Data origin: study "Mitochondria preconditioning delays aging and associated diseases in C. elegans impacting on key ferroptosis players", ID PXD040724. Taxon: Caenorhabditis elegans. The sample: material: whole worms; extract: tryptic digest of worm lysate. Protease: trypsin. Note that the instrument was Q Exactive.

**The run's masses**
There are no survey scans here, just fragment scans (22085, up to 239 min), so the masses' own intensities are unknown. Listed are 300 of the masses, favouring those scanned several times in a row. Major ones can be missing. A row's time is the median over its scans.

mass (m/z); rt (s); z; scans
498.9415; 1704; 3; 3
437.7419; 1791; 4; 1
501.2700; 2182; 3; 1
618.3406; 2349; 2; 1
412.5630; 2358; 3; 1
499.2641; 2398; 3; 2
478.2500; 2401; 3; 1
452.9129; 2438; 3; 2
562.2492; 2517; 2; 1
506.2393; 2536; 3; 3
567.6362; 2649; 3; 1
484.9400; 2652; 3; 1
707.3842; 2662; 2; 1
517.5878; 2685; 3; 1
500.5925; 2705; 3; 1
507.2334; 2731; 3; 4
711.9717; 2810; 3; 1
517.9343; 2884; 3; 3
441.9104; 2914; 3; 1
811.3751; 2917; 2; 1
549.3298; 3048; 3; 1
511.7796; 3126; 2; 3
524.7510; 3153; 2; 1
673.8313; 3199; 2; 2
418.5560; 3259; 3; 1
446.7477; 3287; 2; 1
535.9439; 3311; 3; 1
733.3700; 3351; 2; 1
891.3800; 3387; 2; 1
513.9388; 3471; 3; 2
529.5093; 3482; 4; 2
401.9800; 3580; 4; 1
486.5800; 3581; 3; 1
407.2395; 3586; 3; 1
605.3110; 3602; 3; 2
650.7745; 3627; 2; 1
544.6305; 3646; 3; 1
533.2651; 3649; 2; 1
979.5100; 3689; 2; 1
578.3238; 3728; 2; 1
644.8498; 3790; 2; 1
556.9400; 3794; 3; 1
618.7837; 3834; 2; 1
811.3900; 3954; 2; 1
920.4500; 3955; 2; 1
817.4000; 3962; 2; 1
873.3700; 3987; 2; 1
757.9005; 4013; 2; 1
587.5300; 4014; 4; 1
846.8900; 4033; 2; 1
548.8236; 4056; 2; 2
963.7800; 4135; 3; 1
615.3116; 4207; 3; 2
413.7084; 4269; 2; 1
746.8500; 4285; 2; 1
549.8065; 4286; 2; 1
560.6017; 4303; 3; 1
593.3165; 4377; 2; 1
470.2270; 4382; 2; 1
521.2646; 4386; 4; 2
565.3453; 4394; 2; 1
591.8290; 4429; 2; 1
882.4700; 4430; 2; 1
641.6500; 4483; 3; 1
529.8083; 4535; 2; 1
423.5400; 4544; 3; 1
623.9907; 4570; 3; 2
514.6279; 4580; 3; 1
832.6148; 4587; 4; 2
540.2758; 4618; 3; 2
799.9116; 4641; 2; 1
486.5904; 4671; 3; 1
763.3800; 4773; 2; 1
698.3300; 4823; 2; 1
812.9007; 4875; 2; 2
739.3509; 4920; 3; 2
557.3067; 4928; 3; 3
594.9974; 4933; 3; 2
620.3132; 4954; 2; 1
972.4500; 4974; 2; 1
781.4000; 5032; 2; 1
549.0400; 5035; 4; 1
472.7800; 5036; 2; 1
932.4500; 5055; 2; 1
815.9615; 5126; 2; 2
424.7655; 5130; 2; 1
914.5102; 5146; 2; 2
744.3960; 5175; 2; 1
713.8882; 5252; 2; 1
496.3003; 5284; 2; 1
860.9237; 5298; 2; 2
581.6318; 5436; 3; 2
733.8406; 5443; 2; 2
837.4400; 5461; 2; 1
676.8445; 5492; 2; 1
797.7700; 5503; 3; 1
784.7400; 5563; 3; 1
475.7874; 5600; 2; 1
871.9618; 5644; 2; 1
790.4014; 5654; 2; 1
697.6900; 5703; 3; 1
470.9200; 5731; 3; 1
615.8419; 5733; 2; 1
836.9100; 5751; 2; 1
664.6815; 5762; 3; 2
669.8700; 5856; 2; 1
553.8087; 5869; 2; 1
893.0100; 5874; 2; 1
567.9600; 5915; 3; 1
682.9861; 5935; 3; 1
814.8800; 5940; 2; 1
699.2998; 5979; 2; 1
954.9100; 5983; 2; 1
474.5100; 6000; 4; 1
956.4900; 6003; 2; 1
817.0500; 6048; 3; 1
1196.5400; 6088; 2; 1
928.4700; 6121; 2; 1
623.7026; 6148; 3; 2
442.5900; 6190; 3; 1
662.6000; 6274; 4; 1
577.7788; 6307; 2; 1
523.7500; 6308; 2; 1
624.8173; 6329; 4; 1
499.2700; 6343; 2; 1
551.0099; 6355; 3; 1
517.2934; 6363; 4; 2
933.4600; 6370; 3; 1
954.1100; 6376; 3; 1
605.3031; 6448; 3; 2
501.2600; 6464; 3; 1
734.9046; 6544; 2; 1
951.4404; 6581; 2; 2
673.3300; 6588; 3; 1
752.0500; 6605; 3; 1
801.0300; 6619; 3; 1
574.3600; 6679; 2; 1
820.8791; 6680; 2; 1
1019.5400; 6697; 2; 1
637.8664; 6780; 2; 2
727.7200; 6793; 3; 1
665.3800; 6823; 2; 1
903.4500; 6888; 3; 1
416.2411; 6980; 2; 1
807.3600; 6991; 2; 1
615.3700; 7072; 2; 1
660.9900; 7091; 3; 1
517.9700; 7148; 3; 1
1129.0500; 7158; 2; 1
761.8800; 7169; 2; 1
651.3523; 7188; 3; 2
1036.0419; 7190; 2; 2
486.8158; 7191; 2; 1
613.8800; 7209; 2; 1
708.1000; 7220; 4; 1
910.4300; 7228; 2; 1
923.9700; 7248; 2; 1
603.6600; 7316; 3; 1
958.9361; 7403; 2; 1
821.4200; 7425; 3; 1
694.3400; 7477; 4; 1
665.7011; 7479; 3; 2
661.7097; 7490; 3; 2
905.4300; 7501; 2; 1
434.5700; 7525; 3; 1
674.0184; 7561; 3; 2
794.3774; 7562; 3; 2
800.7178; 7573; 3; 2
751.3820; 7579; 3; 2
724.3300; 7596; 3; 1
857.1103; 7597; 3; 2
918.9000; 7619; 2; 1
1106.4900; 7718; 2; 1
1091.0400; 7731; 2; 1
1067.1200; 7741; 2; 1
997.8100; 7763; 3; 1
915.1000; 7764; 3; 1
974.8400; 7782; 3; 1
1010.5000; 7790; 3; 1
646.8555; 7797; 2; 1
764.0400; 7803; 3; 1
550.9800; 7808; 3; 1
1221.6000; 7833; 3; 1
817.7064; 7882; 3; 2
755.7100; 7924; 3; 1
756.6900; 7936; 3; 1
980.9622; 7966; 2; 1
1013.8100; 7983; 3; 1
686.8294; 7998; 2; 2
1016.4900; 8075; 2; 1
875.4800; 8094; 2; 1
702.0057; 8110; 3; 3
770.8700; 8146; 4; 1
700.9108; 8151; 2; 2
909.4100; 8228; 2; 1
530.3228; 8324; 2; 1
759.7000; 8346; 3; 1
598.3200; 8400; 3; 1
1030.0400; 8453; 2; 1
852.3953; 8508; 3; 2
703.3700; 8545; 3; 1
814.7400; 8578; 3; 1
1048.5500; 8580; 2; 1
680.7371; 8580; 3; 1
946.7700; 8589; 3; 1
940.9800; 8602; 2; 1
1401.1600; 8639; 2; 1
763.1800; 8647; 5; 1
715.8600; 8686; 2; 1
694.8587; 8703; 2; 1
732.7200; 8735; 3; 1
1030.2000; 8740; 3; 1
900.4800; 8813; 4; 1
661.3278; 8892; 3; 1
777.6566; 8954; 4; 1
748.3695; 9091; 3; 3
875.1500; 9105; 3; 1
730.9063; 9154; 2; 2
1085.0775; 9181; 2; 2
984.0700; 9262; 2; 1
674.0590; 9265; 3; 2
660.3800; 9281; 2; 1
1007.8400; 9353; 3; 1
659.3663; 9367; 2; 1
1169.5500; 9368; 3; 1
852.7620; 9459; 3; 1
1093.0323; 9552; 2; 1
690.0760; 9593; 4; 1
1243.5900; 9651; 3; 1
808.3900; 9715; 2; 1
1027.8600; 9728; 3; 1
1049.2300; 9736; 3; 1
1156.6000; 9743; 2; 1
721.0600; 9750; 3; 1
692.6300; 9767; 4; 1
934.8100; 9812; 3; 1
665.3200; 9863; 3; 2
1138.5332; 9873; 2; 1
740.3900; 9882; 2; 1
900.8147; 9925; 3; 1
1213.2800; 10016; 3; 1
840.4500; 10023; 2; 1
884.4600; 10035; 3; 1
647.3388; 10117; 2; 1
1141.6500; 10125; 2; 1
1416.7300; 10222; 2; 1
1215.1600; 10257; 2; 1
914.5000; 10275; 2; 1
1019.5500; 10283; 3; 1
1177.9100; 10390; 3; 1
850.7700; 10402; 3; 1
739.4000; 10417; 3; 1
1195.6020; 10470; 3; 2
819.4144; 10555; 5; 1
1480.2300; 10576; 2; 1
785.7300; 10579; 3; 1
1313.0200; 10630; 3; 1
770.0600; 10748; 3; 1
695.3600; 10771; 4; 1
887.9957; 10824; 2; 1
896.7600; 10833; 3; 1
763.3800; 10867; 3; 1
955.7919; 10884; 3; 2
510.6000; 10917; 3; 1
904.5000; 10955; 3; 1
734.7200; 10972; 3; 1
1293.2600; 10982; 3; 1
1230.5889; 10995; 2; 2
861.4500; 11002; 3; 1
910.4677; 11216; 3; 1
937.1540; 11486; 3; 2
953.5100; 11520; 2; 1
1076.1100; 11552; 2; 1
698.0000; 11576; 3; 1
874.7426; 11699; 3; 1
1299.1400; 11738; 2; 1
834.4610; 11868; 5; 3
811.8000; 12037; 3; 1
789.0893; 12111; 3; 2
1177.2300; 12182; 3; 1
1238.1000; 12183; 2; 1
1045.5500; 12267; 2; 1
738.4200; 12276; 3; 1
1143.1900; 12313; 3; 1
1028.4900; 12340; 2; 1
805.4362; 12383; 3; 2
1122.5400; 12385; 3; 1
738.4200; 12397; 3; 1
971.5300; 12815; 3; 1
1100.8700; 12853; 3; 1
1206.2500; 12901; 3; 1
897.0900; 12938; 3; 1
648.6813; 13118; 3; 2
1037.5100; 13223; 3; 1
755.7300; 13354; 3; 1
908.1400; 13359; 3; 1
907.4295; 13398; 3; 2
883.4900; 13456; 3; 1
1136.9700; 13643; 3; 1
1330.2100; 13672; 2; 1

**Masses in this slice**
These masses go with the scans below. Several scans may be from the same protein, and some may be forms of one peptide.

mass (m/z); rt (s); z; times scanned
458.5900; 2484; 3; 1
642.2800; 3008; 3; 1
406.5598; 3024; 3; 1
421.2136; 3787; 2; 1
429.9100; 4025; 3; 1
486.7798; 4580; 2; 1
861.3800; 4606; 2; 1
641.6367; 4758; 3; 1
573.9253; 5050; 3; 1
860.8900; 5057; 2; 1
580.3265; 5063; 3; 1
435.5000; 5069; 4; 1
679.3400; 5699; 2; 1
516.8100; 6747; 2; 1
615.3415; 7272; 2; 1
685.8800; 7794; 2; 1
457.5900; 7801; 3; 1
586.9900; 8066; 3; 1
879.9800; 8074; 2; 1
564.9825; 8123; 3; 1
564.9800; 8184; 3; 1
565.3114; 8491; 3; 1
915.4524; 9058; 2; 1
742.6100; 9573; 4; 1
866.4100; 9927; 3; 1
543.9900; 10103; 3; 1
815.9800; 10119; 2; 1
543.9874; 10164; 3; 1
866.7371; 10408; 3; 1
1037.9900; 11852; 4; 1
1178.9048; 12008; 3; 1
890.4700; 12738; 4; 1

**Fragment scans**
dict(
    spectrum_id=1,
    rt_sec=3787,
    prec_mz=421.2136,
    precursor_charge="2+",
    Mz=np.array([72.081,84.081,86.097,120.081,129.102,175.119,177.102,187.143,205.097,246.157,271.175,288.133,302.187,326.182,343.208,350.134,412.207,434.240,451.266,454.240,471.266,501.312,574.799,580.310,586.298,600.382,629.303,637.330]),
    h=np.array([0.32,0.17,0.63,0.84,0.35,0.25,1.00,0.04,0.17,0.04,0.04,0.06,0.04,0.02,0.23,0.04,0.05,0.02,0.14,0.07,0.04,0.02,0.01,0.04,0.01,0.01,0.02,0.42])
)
Peak assignments: 86.097 -> imm L/I | 120.081 -> imm F | 175.119 -> y1 | 177.102 -> a2 | 205.097 -> b2 | 271.175 -> y2-NH3 | 350.134 -> int. GEY | 412.207 -> precursor-H2O^2 | 434.240 -> y3-NH3 | 451.266 -> y3 | 580.310 -> y4 | 637.330 -> y5
Top candidate: GFGEYIR (very high)
Protein: Glutathione S-transferase P 10 (gst-10, Q9N4X8)

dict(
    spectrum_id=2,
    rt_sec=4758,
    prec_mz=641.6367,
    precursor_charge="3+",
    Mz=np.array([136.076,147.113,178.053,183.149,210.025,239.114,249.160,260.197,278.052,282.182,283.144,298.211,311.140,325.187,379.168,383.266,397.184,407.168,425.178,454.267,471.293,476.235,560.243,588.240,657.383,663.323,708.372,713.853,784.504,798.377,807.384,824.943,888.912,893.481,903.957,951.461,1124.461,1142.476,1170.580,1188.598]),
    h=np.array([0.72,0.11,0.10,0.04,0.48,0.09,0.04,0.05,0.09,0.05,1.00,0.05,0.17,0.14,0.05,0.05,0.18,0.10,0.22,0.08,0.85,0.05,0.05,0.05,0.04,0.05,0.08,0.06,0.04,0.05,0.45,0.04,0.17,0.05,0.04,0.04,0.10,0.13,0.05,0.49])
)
Peak assignments: 136.076 -> imm Y | 147.113 -> y1 | 239.114 -> int. TH | 260.197 -> y2 | 283.144 -> a2 | 311.140 -> b2 | 325.187 -> int. PNL | 425.178 -> int. GETH | 454.267 -> y4-NH3 | 471.293 -> y4 | 663.323 -> y12^2 | 713.853 -> y13^2 | 798.377 -> y15-NH3^2 | 1170.580 -> y11-H2O | 1188.598 -> y11
Top candidate: FYGETHPTSDMSVPNLK (very high)
Protein: Putative serine protease K12H4.7 (K12H4.7, P34528)

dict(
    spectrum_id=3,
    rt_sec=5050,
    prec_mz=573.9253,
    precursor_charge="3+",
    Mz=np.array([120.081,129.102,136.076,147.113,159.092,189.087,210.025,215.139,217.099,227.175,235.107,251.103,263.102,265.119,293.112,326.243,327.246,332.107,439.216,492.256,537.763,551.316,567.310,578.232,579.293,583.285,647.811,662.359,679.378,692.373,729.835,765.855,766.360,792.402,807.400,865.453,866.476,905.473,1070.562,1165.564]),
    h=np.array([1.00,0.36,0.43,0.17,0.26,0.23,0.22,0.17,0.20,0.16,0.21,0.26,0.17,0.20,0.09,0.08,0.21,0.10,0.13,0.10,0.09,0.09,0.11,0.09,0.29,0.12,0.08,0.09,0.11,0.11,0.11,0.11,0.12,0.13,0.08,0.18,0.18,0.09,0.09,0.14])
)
Peak assignments: 120.081 -> imm F | 129.102 -> y1-H2O | 136.076 -> imm Y | 147.113 -> y1 | 159.092 -> imm W | 235.107 -> a2 | 263.102 -> b2 | 265.119 -> int. YE-CO | 293.112 -> int. YE | 551.316 -> y4 | 583.285 -> y9^2 | 647.811 -> y10^2 | 679.378 -> y5 | 865.453 -> y6 | 1165.564 -> y9
Top candidate: FDYEGNEWQEFKK (very high)
Protein: Glutathione S-transferase P 10 (gst-10, Q9N4X8)
Looks chimeric with: STSEDEGFWIKYEK (3+), giving 189.087 -> b2 | 439.216 -> y3 | 567.310 -> y4 | 866.476 -> y6 | 1070.562 -> y8

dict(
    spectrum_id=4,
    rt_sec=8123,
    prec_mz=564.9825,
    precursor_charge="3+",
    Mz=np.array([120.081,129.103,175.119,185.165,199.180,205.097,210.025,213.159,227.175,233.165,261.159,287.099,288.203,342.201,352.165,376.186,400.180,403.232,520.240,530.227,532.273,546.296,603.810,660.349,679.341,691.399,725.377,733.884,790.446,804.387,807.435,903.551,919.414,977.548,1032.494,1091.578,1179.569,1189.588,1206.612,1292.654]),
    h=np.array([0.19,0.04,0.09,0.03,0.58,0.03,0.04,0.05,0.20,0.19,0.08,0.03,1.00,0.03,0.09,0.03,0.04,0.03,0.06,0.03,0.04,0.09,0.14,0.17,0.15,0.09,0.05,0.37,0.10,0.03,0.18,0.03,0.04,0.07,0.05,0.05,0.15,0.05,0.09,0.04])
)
Peak assignments: 120.081 -> imm F | 175.119 -> y1 | 199.180 -> a2 | 227.175 -> b2 | 233.165 -> int. LF-CO | 261.159 -> int. LF | 287.099 -> int. DNG | 288.203 -> y2 | 376.186 -> int. FLD | 400.180 -> int. LDNG | 403.232 -> y3 | 520.240 -> int. KFED | 532.273 -> y4 | 546.296 -> y9^2 | 603.810 -> y10^2 | 660.349 -> y11^2 | 679.341 -> y5 | 725.377 -> y12-NH3^2 | 733.884 -> y12^2 | 807.435 -> y6 | 977.548 -> y8 | 1091.578 -> y9 | 1189.588 -> y10-NH3 | 1206.612 -> y10
Top candidate: LLFLDNGIKFEDIR (very high)
Protein: Glutathione S-transferase P 10 (gst-10, Q9N4X8)

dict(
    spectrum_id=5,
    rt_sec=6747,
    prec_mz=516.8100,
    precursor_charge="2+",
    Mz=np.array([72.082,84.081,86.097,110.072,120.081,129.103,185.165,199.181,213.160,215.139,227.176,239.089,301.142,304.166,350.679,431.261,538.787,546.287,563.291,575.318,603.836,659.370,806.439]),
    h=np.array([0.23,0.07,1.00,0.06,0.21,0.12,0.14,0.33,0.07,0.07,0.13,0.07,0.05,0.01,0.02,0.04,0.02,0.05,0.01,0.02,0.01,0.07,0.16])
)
Compared with scan 4, the neutral mass is about 660.32 Da lighter. Recurring here: scan 4's b2. Shifted by that mass: scan 4's y9 to 431.261 (y4 here), y10 to 546.287 (y5 here).
Peak assignments: 84.081 -> imm K-NH3 | 86.097 -> imm L/I | 120.081 -> imm F | 129.103 -> y1-H2O | 199.181 -> a2 | 227.176 -> b2 | 431.261 -> y4 | 546.287 -> y5 | 659.370 -> y6 | 806.439 -> y7
Top candidate: LLFLDNGIK (very high)
Protein: Glutathione S-transferase P 10 (gst-10, Q9N4X8)

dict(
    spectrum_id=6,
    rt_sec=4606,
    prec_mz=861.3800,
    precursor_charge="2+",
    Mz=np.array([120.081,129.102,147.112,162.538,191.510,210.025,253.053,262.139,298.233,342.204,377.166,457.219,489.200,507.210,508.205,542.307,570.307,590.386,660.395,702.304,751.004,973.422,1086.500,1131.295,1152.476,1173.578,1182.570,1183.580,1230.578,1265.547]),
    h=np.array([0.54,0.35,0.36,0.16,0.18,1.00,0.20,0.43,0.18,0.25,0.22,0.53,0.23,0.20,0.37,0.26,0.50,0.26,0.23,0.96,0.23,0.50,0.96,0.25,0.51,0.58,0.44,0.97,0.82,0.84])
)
Peak assignments: 120.081 -> imm F | 129.102 -> y1-H2O | 147.112 -> y1 | 262.139 -> y2 | 377.166 -> y3 | 457.219 -> b4 | 508.205 -> y4 | 542.307 -> a5 | 570.307 -> b5 | 973.422 -> b8 | 1086.500 -> b9 | 1152.476 -> y9 | 1265.547 -> y10
Top candidate: TAFHLC[Carbamidomethyl]QDIQMDDK (very high)
Protein: Putative serine protease K12H4.7 (K12H4.7, P34528)

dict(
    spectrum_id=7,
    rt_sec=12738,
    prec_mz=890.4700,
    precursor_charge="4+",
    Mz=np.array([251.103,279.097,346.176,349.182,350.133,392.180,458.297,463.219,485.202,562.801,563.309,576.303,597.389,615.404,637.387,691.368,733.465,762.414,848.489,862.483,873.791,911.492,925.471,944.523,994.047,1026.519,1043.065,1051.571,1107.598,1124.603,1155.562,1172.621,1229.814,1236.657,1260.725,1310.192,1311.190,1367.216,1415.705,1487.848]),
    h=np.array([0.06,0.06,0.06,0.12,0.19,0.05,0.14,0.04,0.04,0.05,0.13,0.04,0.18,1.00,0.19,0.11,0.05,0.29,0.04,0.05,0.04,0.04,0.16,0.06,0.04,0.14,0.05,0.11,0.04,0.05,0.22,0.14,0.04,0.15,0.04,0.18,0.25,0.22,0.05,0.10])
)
Peak assignments: 346.176 -> b3-H2O | 458.297 -> y4 | 733.465 -> y6 | 848.489 -> y7 | 873.791 -> y22^3 | 911.492 -> y23^3 | 1236.657 -> y21^2 | 1310.192 -> y22^2 | 1487.848 -> y13
Top candidate: ISYADYILFEELDVYHVLDANILDKFPTLK selected as M+1 (high)
Protein: Glutathione S-transferase P 10 (gst-10, Q9N4X8)

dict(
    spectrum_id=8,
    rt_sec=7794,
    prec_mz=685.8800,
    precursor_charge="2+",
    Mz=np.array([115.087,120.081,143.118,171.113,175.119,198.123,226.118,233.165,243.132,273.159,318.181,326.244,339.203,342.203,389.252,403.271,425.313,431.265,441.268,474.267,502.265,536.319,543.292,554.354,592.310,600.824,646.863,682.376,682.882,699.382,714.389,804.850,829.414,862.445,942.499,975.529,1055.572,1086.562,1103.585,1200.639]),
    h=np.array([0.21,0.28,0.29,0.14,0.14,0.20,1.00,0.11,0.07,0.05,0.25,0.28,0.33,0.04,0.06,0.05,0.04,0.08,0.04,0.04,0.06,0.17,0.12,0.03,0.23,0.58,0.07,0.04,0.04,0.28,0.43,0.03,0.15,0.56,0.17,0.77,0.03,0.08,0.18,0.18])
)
Peak assignments: 120.081 -> imm F | 143.118 -> a2 | 171.113 -> b2 | 175.119 -> y1 | 198.123 -> int. PQ-CO | 226.118 -> int. PQ | 339.203 -> int. PQL | 389.252 -> y3 | 502.265 -> int. PQLY | 536.319 -> y4 | 543.292 -> y8-H2O^2 | 592.310 -> y9-NH3^2 | 600.824 -> y9^2 | 699.382 -> y5 | 862.445 -> y6 | 975.529 -> y7 | 1086.562 -> y8-NH3 | 1103.585 -> y8 | 1200.639 -> y9
Top candidate: AVPQLYYFTIR (very high)
Protein: Glutathione S-transferase P 10 (gst-10, Q9N4X8)

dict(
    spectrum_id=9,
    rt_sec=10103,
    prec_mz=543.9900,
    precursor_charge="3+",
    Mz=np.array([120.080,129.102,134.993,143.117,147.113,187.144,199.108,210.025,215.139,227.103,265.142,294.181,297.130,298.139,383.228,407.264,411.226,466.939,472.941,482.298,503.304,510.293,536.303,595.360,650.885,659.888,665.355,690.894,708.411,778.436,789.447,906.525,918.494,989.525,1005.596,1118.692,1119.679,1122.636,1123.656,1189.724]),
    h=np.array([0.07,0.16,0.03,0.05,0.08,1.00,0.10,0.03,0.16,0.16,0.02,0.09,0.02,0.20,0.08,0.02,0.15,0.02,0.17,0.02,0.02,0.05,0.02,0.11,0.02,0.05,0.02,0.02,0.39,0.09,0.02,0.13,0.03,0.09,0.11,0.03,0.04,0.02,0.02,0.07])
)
Peak assignments: 120.080 -> imm F | 129.102 -> y1-H2O | 147.113 -> y1 | 187.144 -> a2 | 199.108 -> int. PE-CO | 215.139 -> b2 | 227.103 -> int. PE | 294.181 -> y2 | 298.139 -> int. PEA | 407.264 -> y3 | 411.226 -> int. IPEA | 503.304 -> y8^2 | 510.293 -> int. PEALV | 536.303 -> y4 | 595.360 -> y10^2 | 650.885 -> y11-H2O^2 | 659.888 -> y11^2 | 665.355 -> y5 | 708.411 -> y12^2 | 778.436 -> y6 | 906.525 -> y7 | 1005.596 -> y8 | 1118.692 -> y9 | 1189.724 -> y10
Top candidate: TIPEALVKLEELFK (very high)
Protein: Glutathione S-transferase P 10 (gst-10, Q9N4X8)

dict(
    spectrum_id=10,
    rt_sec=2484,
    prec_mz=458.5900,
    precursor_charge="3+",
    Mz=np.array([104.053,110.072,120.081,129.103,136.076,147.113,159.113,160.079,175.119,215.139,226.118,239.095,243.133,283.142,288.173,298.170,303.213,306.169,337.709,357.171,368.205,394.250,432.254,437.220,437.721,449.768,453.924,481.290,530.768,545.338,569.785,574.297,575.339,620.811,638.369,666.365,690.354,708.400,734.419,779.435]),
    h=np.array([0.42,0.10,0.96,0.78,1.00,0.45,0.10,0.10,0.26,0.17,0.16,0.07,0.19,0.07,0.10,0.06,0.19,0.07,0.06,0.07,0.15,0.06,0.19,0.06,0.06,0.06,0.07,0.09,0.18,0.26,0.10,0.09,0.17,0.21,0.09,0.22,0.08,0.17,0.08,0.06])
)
Peak assignments: 136.076 -> imm Y | 175.119 -> y1 | 298.170 -> b5^2 | 303.213 -> y2 | 368.205 -> b3 | 432.254 -> y3 | 481.290 -> b4 | 545.338 -> y4 | 638.369 -> a6 | 666.365 -> b6 | 708.400 -> y5 | 779.435 -> y6
Top candidate: RPNLNAYLEKR (high)
Protein: Glutathione S-transferase P 10 (gst-10, Q9N4X8)

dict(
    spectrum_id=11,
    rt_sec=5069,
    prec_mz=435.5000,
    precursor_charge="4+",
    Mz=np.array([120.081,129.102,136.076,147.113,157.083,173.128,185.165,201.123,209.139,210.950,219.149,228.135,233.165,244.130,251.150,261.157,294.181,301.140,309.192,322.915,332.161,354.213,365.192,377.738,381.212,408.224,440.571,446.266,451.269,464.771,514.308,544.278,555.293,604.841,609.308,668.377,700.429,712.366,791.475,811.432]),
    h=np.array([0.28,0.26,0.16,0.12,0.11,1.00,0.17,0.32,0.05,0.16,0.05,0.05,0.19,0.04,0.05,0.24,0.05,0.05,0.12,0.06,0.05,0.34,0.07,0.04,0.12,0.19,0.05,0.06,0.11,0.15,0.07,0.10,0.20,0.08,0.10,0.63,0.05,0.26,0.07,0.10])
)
Peak assignments: 120.081 -> imm F | 129.102 -> y1-H2O | 136.076 -> imm Y | 147.113 -> y1 | 294.181 -> y2 | 332.161 -> int. PAY | 354.213 -> b4 | 365.192 -> int. NLH | 381.212 -> y3 | 451.269 -> b5 | 464.771 -> b9^2 | 514.308 -> b10^2 | 544.278 -> y4 | 712.366 -> y6 | 791.475 -> b8 | 811.432 -> y7
Top candidate: KGPAPLNLHVPAYSFK (high)
Protein: Cytochrome b-c1 complex subunit Rieske, mitochondrial (isp-1, O44512)

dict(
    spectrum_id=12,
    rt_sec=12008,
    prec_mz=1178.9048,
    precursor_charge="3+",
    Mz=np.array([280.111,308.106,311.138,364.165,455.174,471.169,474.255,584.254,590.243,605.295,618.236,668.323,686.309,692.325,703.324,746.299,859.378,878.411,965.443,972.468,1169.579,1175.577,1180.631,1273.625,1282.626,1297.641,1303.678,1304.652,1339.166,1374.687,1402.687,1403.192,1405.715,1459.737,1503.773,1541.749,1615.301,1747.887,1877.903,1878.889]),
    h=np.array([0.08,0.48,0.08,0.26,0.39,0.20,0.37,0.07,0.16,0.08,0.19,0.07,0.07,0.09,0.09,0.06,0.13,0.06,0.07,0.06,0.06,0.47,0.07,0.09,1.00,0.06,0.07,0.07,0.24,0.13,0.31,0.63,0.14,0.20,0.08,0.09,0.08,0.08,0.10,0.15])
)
Peak assignments: 280.111 -> a2 | 308.106 -> b2 | 311.138 -> int. FY | 455.174 -> b3 | 471.169 -> int. C[Carbamidomethyl]FY | 474.255 -> y4 | 584.254 -> int. C[Carbamidomethyl]FYI | 590.243 -> a4 | 605.295 -> y5 | 618.236 -> b4 | 692.325 -> y6 | 859.378 -> b7 | 878.411 -> y7 | 965.443 -> y8 | 972.468 -> b8 | 1175.577 -> y10 | 1273.625 -> y23-NH3^2 | 1303.678 -> y11 | 1402.687 -> y26^2 | 1403.192 -> y26^2 iso1 | 1503.773 -> y13 | 1877.903 -> y16
Top candidate: FC[Carbamidomethyl]FYIGALPESATSIMNEVTKPLSWSMPTEK (very high)
Protein: Mesencephalic astrocyte-derived neurotrophic factor homolog (manf-1, Q9N3B0)

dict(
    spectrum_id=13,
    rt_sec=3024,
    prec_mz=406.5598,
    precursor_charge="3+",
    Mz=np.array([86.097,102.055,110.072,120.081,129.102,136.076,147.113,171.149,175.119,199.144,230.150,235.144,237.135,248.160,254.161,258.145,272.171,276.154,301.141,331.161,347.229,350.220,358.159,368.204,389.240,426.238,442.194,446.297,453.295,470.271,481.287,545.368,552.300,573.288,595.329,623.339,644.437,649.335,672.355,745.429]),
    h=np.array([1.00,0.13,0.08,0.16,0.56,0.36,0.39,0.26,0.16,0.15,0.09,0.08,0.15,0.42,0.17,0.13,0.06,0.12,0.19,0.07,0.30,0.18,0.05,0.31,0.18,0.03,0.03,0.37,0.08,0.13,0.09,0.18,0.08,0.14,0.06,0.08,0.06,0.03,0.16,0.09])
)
Against scan 10, this peptide measures about 156.09 Da lighter. Shared peaks include scan 10's b3 and b4. Shifted by that mass: scan 10's y4 to 389.240 (y3 here), y5 to 552.300 (y4 here), y6 to 623.339 (y5 here).
Peak assignments: 86.097 -> imm L/I | 102.055 -> imm E | 129.102 -> y1-H2O | 136.076 -> imm Y | 147.113 -> y1 | 237.135 -> b2-NH3 | 254.161 -> b2 | 258.145 -> y2-H2O | 276.154 -> y2 | 368.204 -> b3 | 389.240 -> y3 | 453.295 -> a4 | 481.287 -> b4 | 552.300 -> y4 | 595.329 -> b5 | 623.339 -> y5 | 649.335 -> b6-NH3
Top candidate: RPNLNAYLEK (very high)
Protein: Glutathione S-transferase P 10 (gst-10, Q9N4X8)

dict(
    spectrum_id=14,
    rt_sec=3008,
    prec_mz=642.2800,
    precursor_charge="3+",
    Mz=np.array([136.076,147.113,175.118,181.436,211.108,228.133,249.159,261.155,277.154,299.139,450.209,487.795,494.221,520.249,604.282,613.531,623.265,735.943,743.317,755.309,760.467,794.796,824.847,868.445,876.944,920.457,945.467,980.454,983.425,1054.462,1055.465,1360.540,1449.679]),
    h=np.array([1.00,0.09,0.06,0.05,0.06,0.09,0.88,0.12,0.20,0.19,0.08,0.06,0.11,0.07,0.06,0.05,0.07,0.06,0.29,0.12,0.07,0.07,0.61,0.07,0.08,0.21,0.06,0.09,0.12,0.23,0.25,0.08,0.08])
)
Peak assignments: 136.076 -> imm Y | 147.113 -> y1 | 249.159 -> a2 | 261.155 -> y2 | 277.154 -> b2 | 520.249 -> y4 | 743.317 -> y12^2 | 824.847 -> y13^2
Top candidate: YIYYDEGTREDC[Carbamidomethyl]VNK (high)
Protein: Glutathione S-transferase P 10 (gst-10, Q9N4X8)

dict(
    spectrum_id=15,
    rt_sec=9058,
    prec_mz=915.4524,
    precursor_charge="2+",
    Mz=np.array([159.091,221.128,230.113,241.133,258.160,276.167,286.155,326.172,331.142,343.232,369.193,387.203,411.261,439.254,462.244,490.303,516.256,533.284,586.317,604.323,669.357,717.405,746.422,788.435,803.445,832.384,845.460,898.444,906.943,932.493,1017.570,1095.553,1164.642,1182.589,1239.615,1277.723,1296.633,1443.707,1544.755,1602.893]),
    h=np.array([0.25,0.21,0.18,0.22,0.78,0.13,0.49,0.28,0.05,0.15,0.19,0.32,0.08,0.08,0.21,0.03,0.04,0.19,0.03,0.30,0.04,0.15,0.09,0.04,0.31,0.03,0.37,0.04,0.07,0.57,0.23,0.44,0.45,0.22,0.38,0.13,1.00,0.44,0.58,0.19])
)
Peak assignments: 159.091 -> imm W | 258.160 -> a2 | 276.167 -> y2 | 286.155 -> b2 | 369.193 -> b3-H2O | 387.203 -> b3 | 462.244 -> y3 | 516.256 -> b4-H2O | 533.284 -> y4 | 586.317 -> y5-H2O | 604.323 -> y5 | 717.405 -> y6 | 788.435 -> y7 | 845.460 -> y8 | 906.943 -> precursor-NH3^2 | 932.493 -> y9 | 1095.553 -> y10 | 1182.589 -> y11 | 1239.615 -> y12 | 1296.633 -> y13 | 1443.707 -> y14 | 1544.755 -> y15
Top candidate: WVTFGGSYSGALAAWTR (very high)
Protein: Putative serine protease K12H4.7 (K12H4.7, P34528)

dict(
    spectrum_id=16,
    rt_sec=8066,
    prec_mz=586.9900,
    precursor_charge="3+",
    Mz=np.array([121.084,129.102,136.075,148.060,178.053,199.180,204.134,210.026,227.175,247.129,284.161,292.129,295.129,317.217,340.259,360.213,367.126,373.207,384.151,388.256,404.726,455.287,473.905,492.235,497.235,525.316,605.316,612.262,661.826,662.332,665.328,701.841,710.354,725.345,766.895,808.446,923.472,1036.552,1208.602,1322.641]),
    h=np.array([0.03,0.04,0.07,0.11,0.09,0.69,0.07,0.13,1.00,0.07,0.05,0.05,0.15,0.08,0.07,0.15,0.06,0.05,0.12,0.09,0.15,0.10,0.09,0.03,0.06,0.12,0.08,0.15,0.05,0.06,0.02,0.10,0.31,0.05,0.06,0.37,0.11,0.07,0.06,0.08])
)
Peak assignments: 129.102 -> y1-H2O | 199.180 -> a2 | 204.134 -> y2 | 227.175 -> b2 | 317.217 -> y3 | 340.259 -> b3 | 384.151 -> int. PNGD | 388.256 -> y4 | 404.726 -> y7^2 | 473.905 -> y13^3 | 492.235 -> int. PWHA | 497.235 -> int. PNGDI | 525.316 -> y5 | 605.316 -> int. PWHAL | 612.262 -> int. PNGDID | 661.826 -> y12^2 | 662.332 -> y12^2 iso1 | 701.841 -> y13-NH3^2 | 710.354 -> y13^2 | 766.895 -> y14^2 | 808.446 -> y7 | 923.472 -> y8 | 1036.552 -> y9 | 1208.602 -> y11 | 1322.641 -> y12
Top candidate: ILLPNGDIDPWHALGK (very high)
Protein: Putative serine protease K12H4.7 (K12H4.7, P34528)

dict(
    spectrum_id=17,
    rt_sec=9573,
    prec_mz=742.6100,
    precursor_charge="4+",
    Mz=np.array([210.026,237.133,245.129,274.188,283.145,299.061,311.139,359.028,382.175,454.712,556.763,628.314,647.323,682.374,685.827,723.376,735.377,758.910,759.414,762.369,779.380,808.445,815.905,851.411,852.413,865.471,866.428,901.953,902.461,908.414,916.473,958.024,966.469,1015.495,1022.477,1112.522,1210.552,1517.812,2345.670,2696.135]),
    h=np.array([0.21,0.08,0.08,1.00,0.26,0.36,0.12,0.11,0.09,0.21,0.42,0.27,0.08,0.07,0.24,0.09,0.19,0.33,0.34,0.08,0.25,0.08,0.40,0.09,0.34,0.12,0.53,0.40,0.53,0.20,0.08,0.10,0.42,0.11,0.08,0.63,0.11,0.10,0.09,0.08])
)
Peak assignments: 237.133 -> b2 | 274.188 -> y2 | 454.712 -> b9^2 | 628.314 -> y10^2 | 647.323 -> b7-H2O | 685.827 -> y11^2 | 779.380 -> b8 | 815.905 -> y13^2 | 866.428 -> y14^2 | 901.953 -> y15^2 | 902.461 -> y15^2 iso1 | 908.414 -> b9 | 966.469 -> y16^2
Top candidate: VHGLNGSNEQEATFLDMFFEGVRDVR (high)
Protein: Glutathione S-transferase P 10 (gst-10, Q9N4X8)

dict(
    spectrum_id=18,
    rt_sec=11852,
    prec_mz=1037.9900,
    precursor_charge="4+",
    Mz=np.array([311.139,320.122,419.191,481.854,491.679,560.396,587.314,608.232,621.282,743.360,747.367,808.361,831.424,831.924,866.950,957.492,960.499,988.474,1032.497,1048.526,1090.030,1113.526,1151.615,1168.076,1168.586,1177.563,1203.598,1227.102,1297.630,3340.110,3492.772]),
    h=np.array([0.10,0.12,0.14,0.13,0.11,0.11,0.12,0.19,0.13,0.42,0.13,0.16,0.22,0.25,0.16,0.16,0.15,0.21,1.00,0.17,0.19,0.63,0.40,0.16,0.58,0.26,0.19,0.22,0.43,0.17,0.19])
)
Peak assignments: 311.139 -> b2 | 743.360 -> y6 | 808.361 -> b6-H2O | 831.424 -> y15^2 | 831.924 -> y15^2 iso1 | 866.950 -> y16^2 | 957.492 -> y8 | 1113.526 -> y21^2 | 1177.563 -> y22^2 | 1227.102 -> y23^2
Top candidate: YFWETVYSPYMEVVQYSGDAAGSFATQLTISHAIC[Carbamidomethyl]R selected as M+1 (high)
Protein: Putative serine protease K12H4.7 (K12H4.7, P34528)

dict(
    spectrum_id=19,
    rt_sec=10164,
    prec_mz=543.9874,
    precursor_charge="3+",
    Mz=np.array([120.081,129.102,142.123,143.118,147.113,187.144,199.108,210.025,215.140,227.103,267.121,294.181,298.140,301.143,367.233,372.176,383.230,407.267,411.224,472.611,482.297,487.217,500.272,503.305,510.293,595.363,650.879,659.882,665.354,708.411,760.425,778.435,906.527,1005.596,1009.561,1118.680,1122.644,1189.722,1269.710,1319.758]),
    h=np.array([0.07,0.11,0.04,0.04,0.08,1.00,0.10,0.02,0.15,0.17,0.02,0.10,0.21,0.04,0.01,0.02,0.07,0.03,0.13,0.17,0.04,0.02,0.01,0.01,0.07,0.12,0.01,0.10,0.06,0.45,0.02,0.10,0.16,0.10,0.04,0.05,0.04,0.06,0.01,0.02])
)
Same precursor as scan 9. Shared peaks include that scan's y7, y8, y8^2, y9, y10, y10^2, y11^2 and y12^2.
Peak assignments: 120.081 -> imm F | 129.102 -> y1-H2O | 147.113 -> y1 | 187.144 -> a2 | 199.108 -> int. PE-CO | 215.140 -> b2 | 227.103 -> int. PE | 294.181 -> y2 | 298.140 -> int. PEA | 372.176 -> int. LEE | 407.267 -> y3 | 411.224 -> int. IPEA | 472.611 -> y12^3 | 500.272 -> int. KLEE | 503.305 -> y8^2 | 510.293 -> int. PEALV | 595.363 -> y10^2 | 650.879 -> y11-H2O^2 | 659.882 -> y11^2 | 665.354 -> y5 | 708.411 -> y12^2 | 760.425 -> y6-H2O | 778.435 -> y6 | 906.527 -> y7 | 1005.596 -> y8 | 1118.680 -> y9 | 1189.722 -> y10 | 1319.758 -> b12-NH3
Top candidate: TIPEALVKLEELFK (very high)
Protein: Glutathione S-transferase P 10 (gst-10, Q9N4X8)

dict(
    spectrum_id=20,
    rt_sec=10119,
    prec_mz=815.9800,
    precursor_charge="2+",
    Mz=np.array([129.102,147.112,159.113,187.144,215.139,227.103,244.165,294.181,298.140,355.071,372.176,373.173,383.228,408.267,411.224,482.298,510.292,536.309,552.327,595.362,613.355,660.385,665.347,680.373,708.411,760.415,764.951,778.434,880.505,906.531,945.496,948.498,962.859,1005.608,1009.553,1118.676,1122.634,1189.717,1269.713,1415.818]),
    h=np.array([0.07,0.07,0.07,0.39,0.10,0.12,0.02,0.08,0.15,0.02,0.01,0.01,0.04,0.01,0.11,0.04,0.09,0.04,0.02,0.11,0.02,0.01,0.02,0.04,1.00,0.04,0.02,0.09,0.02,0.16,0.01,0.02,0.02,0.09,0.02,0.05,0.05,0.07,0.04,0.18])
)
Peak assignments: 129.102 -> y1-H2O | 147.112 -> y1 | 187.144 -> a2 | 215.139 -> b2 | 227.103 -> int. PE | 294.181 -> y2 | 298.140 -> int. PEA | 372.176 -> int. LEE | 411.224 -> int. IPEA | 510.292 -> int. PEALV | 536.309 -> y4 | 595.362 -> y10^2 | 660.385 -> b12-NH3^2 | 665.347 -> y5 | 708.411 -> y12^2 | 760.415 -> y6-H2O | 764.951 -> y13^2 | 778.434 -> y6 | 906.531 -> y7 | 1005.608 -> y8 | 1118.676 -> y9 | 1189.717 -> y10 | 1415.818 -> y12
Top candidate: TIPEALVKLEELFK selected as M+1 (very high)
Protein: Glutathione S-transferase P 10 (gst-10, Q9N4X8)

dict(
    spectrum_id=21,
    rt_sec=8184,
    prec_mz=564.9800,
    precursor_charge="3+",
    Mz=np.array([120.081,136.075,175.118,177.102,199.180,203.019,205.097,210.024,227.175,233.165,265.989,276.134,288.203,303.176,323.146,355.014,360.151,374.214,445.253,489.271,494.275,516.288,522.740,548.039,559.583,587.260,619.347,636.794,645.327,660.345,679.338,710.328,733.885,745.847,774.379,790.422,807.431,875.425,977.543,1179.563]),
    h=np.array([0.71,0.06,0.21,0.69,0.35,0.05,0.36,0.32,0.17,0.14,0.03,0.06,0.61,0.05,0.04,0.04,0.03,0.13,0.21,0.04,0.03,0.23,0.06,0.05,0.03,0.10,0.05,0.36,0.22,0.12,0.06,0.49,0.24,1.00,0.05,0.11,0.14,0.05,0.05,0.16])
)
The same precursor as scan 4. Shared peaks include scan 4's b2, y1, y2, y5, y6, y8, y11^2 and y12^2.
Peak assignments: 120.081 -> imm F | 175.118 -> y1 | 199.180 -> a2 | 227.175 -> b2 | 288.203 -> y2 | 489.271 -> y8^2 | 660.345 -> y11^2 | 679.338 -> y5 | 733.885 -> y12^2 | 790.422 -> y13^2 | 807.431 -> y6 | 977.543 -> y8
Top candidate: LLFLDNGIKFEDIR (very high)
Protein: Glutathione S-transferase P 10 (gst-10, Q9N4X8)

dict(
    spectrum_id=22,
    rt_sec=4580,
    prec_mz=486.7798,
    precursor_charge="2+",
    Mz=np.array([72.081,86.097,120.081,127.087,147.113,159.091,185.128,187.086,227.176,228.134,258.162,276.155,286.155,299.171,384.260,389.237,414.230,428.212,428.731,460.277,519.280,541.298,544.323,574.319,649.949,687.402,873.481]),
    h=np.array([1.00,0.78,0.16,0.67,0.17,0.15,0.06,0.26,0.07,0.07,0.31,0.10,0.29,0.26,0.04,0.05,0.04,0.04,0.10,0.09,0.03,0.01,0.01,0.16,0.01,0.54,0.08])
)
Peak assignments: 72.081 -> imm V | 86.097 -> imm L/I | 147.113 -> y1 | 159.091 -> imm W | 185.128 -> int. AI | 228.134 -> int. IN | 258.162 -> a2 | 276.155 -> y2 | 286.155 -> b2 | 299.171 -> int. INA | 389.237 -> y3 | 428.212 -> int. NAIE | 428.731 -> y7-NH3^2 | 460.277 -> y4 | 574.319 -> y5 | 687.402 -> y6 | 873.481 -> y7
Top candidate: VWINAIEK (very high)
Protein: Glutathione S-transferase P 10 (gst-10, Q9N4X8)

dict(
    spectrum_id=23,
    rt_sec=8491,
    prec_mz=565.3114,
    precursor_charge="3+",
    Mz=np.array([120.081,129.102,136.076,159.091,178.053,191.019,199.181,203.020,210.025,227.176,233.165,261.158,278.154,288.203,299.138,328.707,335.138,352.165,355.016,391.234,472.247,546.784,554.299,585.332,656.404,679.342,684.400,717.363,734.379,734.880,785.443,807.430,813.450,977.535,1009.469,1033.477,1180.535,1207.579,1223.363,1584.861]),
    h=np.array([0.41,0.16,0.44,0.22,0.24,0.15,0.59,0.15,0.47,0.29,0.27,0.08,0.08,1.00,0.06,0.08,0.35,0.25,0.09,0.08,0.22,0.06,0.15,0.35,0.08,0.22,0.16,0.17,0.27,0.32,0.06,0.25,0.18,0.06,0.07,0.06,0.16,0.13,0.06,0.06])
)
Relative to scan 4, the neutral mass is about 0.99 Da heavier. Shared peaks include scan 4's b2, y2, y5, y6 and y8. Moved by the same mass, divided by the ion's charge: that scan's y9^2 to 546.784, y10 to 1207.579, y12^2 to 734.379.
Peak assignments: 120.081 -> imm F | 199.181 -> a2 | 227.176 -> b2 | 288.203 -> y2 | 546.784 -> y9^2 | 679.342 -> y5 | 734.379 -> y12^2 | 734.880 -> y12^2 iso1 | 807.430 -> y6 | 977.535 -> y8 | 1207.579 -> y10
Top candidate: LLFLDN[Deamidated]GIKFEDIR (very high)
Protein: Glutathione S-transferase P 10 (gst-10, Q9N4X8)

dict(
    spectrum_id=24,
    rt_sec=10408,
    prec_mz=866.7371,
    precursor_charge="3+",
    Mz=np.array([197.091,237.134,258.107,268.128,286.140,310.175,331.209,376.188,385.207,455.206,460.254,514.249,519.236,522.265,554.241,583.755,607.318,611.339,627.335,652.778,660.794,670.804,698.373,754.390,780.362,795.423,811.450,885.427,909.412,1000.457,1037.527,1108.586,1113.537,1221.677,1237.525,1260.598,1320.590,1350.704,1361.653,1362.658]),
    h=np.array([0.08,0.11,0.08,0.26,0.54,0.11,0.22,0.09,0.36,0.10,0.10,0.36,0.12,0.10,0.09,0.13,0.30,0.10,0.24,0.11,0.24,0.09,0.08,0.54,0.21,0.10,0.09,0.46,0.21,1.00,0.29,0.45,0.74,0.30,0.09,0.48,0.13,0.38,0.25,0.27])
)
Peak assignments: 237.134 -> b2 | 258.107 -> int. EQ | 286.140 -> int. GLN[Deamidated] | 331.209 -> y3 | 376.188 -> int. FLD | 455.206 -> b9^2 | 460.254 -> y4 | 519.236 -> b10^2 | 522.265 -> b5 | 583.755 -> b11^2 | 607.318 -> y5 | 660.794 -> b13-H2O^2 | 754.390 -> y6 | 780.362 -> b8 | 885.427 -> y7 | 909.412 -> b9 | 1000.457 -> y8 | 1113.537 -> y9 | 1260.598 -> y10 | 1320.590 -> b13-H2O | 1361.653 -> y11 | 1362.658 -> y11 iso1
Top candidate: VHGLN[Deamidated]GSNEQEATFLDMFFEGVR (high)
Protein: Glutathione S-transferase P 10 (gst-10, Q9N4X8)

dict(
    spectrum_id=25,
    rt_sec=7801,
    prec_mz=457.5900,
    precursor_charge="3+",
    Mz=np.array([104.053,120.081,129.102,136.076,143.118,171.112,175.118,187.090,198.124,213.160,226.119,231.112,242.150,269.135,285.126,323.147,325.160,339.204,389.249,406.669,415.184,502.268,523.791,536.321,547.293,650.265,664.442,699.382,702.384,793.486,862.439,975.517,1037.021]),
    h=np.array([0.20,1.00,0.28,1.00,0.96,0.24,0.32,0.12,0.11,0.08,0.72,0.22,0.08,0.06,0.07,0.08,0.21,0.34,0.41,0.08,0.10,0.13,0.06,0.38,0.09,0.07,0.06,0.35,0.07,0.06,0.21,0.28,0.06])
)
Same neutral mass as scan 8, in a different charge state and at about the same time. Recurring here: scan 8's b2, y1, y3, y4, y5, y6 and y7.
Peak assignments: 120.081 -> imm F | 136.076 -> imm Y | 143.118 -> a2 | 171.112 -> b2 | 175.118 -> y1 | 198.124 -> int. PQ-CO | 226.119 -> int. PQ | 242.150 -> int. QL | 339.204 -> int. PQL | 389.249 -> y3 | 502.268 -> int. PQLY | 536.321 -> y4 | 699.382 -> y5 | 862.439 -> y6 | 975.517 -> y7
Top candidate: AVPQLYYFTIR (very high)
Protein: Glutathione S-transferase P 10 (gst-10, Q9N4X8)

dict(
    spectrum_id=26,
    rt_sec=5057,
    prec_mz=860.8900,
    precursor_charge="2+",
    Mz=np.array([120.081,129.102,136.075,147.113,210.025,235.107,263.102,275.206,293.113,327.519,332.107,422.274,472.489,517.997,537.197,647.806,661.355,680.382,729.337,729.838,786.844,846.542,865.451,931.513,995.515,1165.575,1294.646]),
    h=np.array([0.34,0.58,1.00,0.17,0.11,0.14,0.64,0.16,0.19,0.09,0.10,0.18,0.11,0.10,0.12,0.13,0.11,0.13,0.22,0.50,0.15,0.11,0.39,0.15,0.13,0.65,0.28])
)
Peak assignments: 120.081 -> imm F | 129.102 -> y1-H2O | 136.075 -> imm Y | 147.113 -> y1 | 235.107 -> a2 | 263.102 -> b2 | 275.206 -> y2 | 293.113 -> int. YE | 422.274 -> y3 | 537.197 -> b4-H2O | 647.806 -> y10^2 | 661.355 -> y5-H2O | 729.337 -> y11^2 | 729.838 -> y11^2 iso1 | 786.844 -> y12^2 | 865.451 -> y6 | 1165.575 -> y9
Top candidate: FDYEGNEWQEFKK selected as M+1 (very high)
Protein: Glutathione S-transferase P 10 (gst-10, Q9N4X8)

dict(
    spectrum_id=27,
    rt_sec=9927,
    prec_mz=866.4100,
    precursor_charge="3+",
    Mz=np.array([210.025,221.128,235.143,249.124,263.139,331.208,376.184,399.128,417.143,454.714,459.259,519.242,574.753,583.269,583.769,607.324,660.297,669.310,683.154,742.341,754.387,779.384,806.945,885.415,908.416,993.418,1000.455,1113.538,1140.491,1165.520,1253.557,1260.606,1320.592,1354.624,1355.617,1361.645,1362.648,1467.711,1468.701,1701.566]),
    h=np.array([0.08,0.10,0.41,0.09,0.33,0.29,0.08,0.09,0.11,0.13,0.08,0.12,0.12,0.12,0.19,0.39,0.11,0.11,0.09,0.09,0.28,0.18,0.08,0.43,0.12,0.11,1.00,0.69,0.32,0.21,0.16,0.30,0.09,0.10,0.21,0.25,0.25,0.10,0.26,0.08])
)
Against scan 24, the neutral mass is about 0.98 Da lighter. Recurring here: scan 24's y3, y5, y6, y7, y8, y9, y10 and y11. Moved by the same mass, divided by the ion's charge: scan 24's b8 to 779.384, b9 to 908.416, b9^2 to 454.714, b11^2 to 583.269.
Peak assignments: 221.128 -> int. TF-CO | 249.124 -> int. TF | 331.208 -> y3 | 376.184 -> int. FLD | 454.714 -> b9^2 | 574.753 -> b11-NH3^2 | 583.269 -> b11^2 | 607.324 -> y5 | 660.297 -> b13-H2O^2 | 669.310 -> b13^2 | 754.387 -> y6 | 779.384 -> b8 | 885.415 -> y7 | 908.416 -> b9 | 1000.455 -> y8 | 1113.538 -> y9 | 1165.520 -> b11 | 1260.606 -> y10 | 1320.592 -> b13-NH3 | 1361.645 -> y11 | 1362.648 -> y11 iso1
Top candidate: VHGLNGSNEQEATFLDMFFEGVR (very high)
Protein: Glutathione S-transferase P 10 (gst-10, Q9N4X8)

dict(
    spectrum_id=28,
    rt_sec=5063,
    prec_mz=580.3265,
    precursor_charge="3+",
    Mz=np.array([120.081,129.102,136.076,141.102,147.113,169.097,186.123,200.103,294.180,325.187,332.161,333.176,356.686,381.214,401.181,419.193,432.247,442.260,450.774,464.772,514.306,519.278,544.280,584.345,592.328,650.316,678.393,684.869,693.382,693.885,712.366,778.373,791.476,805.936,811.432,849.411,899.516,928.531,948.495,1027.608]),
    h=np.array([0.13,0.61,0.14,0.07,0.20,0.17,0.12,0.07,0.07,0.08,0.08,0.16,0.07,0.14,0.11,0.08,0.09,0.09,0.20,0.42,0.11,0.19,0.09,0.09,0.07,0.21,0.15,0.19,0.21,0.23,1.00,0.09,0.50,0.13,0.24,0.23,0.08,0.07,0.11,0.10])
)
The same neutral mass as scan 11, in a different charge state and at about the same time. Shared peaks include that scan's b9^2, b10^2, y1, y2, y3, y4, y6 and y7.
Peak assignments: 120.081 -> imm F | 129.102 -> y1-H2O | 136.076 -> imm Y | 147.113 -> y1 | 169.097 -> b2-NH3 | 186.123 -> b2 | 294.180 -> y2 | 325.187 -> int. PLN | 332.161 -> int. PAY | 356.686 -> y6^2 | 381.214 -> y3 | 419.193 -> int. PAYS | 464.772 -> b9^2 | 514.306 -> b10^2 | 544.280 -> y4 | 678.393 -> b7 | 684.869 -> y12-NH3^2 | 693.382 -> y12^2 | 693.885 -> y12^2 iso1 | 712.366 -> y6 | 791.476 -> b8 | 805.936 -> y15^2 | 811.432 -> y7 | 928.531 -> b9 | 948.495 -> y8 | 1027.608 -> b10
Top candidate: KGPAPLNLHVPAYSFK (very high)
Protein: Cytochrome b-c1 complex subunit Rieske, mitochondrial (isp-1, O44512)

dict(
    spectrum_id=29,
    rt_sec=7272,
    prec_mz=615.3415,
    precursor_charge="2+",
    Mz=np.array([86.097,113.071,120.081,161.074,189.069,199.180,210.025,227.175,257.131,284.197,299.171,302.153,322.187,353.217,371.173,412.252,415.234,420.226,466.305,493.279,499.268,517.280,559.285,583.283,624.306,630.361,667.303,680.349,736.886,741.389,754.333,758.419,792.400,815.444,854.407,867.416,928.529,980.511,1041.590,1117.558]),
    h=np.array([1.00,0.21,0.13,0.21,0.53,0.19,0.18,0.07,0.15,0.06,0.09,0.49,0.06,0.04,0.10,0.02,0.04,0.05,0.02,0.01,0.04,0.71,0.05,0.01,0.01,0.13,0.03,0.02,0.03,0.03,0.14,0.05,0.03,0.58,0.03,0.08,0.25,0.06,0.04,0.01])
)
Peak assignments: 86.097 -> imm L/I | 161.074 -> a2 | 189.069 -> b2 | 199.180 -> int. LL-CO | 227.175 -> int. LL | 284.197 -> int. LLG | 299.171 -> int. LGQ | 302.153 -> b3 | 371.173 -> int. LPC[Carbamidomethyl] | 412.252 -> int. LLGQ | 415.234 -> b4 | 420.226 -> y3 | 499.268 -> y4-H2O | 517.280 -> y4 | 630.361 -> y5 | 741.389 -> y6-NH3 | 758.419 -> y6 | 815.444 -> y7 | 928.529 -> y8
Top candidate: GMLLGQLPC[Carbamidomethyl]LK (very high)
Protein: Glutathione S-transferase P 10 (gst-10, Q9N4X8)
Looks chimeric with: ASSQLLEHLISSEEFR (3+), giving 322.187 -> y2 | 667.303 -> y5 | 754.333 -> y6 | 867.416 -> y7 | 980.511 -> y8 | 1117.558 -> y9

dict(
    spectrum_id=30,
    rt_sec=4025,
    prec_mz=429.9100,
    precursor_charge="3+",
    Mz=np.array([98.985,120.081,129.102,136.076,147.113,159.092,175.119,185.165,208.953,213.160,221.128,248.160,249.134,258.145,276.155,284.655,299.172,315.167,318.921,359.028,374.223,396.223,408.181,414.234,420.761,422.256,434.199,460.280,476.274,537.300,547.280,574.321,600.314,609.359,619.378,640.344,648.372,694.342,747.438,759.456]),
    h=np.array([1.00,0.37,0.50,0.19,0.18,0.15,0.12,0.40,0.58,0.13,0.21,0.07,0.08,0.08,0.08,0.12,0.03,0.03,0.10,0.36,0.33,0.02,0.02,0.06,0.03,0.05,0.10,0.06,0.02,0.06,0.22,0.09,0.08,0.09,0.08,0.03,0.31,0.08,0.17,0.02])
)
Peak assignments: 129.102 -> y1-H2O | 147.113 -> y1 | 159.092 -> imm W | 258.145 -> y2-H2O | 276.155 -> y2 | 315.167 -> b3 | 396.223 -> b4-H2O | 414.234 -> b4 | 460.280 -> y4 | 574.321 -> y5 | 600.314 -> b5
Top candidate: ADKVWINAIEK selected as M+1 (high)
Protein: Glutathione S-transferase P 10 (gst-10, Q9N4X8)

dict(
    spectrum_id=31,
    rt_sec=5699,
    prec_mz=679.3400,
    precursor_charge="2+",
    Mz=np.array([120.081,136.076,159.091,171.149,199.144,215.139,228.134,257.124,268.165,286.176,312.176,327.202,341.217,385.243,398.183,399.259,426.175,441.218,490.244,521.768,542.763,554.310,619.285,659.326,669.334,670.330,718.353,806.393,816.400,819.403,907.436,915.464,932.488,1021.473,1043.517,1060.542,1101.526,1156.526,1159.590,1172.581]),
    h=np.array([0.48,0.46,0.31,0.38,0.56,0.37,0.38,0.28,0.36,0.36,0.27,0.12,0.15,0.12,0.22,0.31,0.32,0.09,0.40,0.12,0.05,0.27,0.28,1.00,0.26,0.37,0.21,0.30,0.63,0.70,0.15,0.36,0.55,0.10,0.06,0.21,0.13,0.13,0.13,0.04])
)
Peak assignments: 120.081 -> imm F | 159.091 -> imm W | 257.124 -> b3 | 312.176 -> y2 | 426.175 -> b4-NH3 | 441.218 -> y3 | 542.763 -> y8-NH3^2 | 554.310 -> y4 | 669.334 -> y5 | 670.330 -> precursor-H2O^2 | 816.400 -> y6 | 915.464 -> y7 | 1101.526 -> y8 | 1172.581 -> y9
Top candidate: QGAWVFDIEHR (very high)
Protein: Putative serine protease K12H4.7 (K12H4.7, P34528)
Looks chimeric with: VVVQLTVEPMSR (2+), giving 199.144 -> b2 | 490.244 -> y4 | 619.285 -> y5 | 718.353 -> y6 | 819.403 -> y7 | 932.488 -> y8 | 1060.542 -> y9

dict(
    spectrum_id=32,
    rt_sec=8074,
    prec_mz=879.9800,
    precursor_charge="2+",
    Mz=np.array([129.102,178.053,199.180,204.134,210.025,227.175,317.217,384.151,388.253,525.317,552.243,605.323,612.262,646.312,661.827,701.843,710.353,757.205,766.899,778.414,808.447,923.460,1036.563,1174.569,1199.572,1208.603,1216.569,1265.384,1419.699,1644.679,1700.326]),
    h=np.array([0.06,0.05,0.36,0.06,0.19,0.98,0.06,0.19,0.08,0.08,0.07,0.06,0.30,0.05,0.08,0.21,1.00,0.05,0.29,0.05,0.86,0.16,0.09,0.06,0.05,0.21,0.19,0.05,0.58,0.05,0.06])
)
The same neutral mass as scan 16, at another charge and at about the same time. Shared peaks include that scan's y5, y7, y8, y9, y11, y12^2, y13^2 and y14^2.
Peak assignments: 129.102 -> y1-H2O | 199.180 -> a2 | 204.134 -> y2 | 227.175 -> b2 | 317.217 -> y3 | 384.151 -> int. PNGD | 388.253 -> y4 | 525.317 -> y5 | 612.262 -> int. PNGDID | 661.827 -> y12^2 | 701.843 -> y13-NH3^2 | 710.353 -> y13^2 | 766.899 -> y14^2 | 778.414 -> b14^2 | 808.447 -> y7 | 923.460 -> y8 | 1036.563 -> y9 | 1208.603 -> y11 | 1419.699 -> y13
Top candidate: ILLPNGDIDPWHALGK (very high)
Protein: Putative serine protease K12H4.7 (K12H4.7, P34528)

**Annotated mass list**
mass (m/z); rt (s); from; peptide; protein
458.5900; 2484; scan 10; RPNLNAYLEKR; gst-10
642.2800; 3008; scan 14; YIYYDEGTREDC[Carbamidomethyl]VNK; gst-10
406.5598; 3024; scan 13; RPNLNAYLEK; gst-10
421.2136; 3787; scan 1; GFGEYIR; gst-10
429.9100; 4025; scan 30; ADKVWINAIEK selected as M+1; gst-10
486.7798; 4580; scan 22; VWINAIEK; gst-10
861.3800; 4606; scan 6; TAFHLC[Carbamidomethyl]QDIQMDDK; K12H4.7
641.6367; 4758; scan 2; FYGETHPTSDMSVPNLK; K12H4.7
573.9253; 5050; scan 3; FDYEGNEWQEFKK; gst-10
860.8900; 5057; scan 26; FDYEGNEWQEFKK selected as M+1; gst-10
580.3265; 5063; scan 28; KGPAPLNLHVPAYSFK; isp-1
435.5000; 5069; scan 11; KGPAPLNLHVPAYSFK; isp-1
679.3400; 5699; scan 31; QGAWVFDIEHR; K12H4.7
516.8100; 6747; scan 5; LLFLDNGIK; gst-10
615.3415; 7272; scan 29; GMLLGQLPC[Carbamidomethyl]LK; gst-10
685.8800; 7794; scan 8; AVPQLYYFTIR; gst-10
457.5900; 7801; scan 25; AVPQLYYFTIR; gst-10
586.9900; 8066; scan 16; ILLPNGDIDPWHALGK; K12H4.7
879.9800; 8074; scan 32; ILLPNGDIDPWHALGK; K12H4.7
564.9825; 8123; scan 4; LLFLDNGIKFEDIR; gst-10
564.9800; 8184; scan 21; LLFLDNGIKFEDIR; gst-10
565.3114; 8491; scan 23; LLFLDN[Deamidated]GIKFEDIR; gst-10
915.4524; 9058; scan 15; WVTFGGSYSGALAAWTR; K12H4.7
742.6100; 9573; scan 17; VHGLNGSNEQEATFLDMFFEGVRDVR; gst-10
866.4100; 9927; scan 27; VHGLNGSNEQEATFLDMFFEGVR; gst-10
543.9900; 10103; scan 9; TIPEALVKLEELFK; gst-10
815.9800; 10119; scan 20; TIPEALVKLEELFK selected as M+1; gst-10
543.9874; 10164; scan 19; TIPEALVKLEELFK; gst-10
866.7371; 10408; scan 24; VHGLN[Deamidated]GSNEQEATFLDMFFEGVR; gst-10
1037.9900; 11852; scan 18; YFWETVYSPYMEVVQYSGDAAGSFATQLTISHAIC[Carbamidomethyl]R selected as M+1; K12H4.7
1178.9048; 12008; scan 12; FC[Carbamidomethyl]FYIGALPESATSIMNEVTKPLSWSMPTEK; manf-1
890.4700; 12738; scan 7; ISYADYILFEELDVYHVLDANILDKFPTLK selected as M+1; gst-10

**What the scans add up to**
- Scans 1, 3, 4, 5, 7, 8, 9, 10, 13, 14, 17, 19, 20, 21, 22, 23, 24, 25, 26, 27, 29 and 30: 15 peptides of Glutathione S-transferase P 10 (gst-10, Q9N4X8). These scans cover residues 2-57, 76-101, 107-135, 147-176, 185-195 and 197-207 of its 210 residues.
- Scans 2, 6, 15, 16, 18, 31 and 32: 6 peptides of Putative serine protease K12H4.7 (K12H4.7, P34528). These scans cover residues 124-151, 181-197, 264-277, 281-316 and 444-459 of its 510 residues.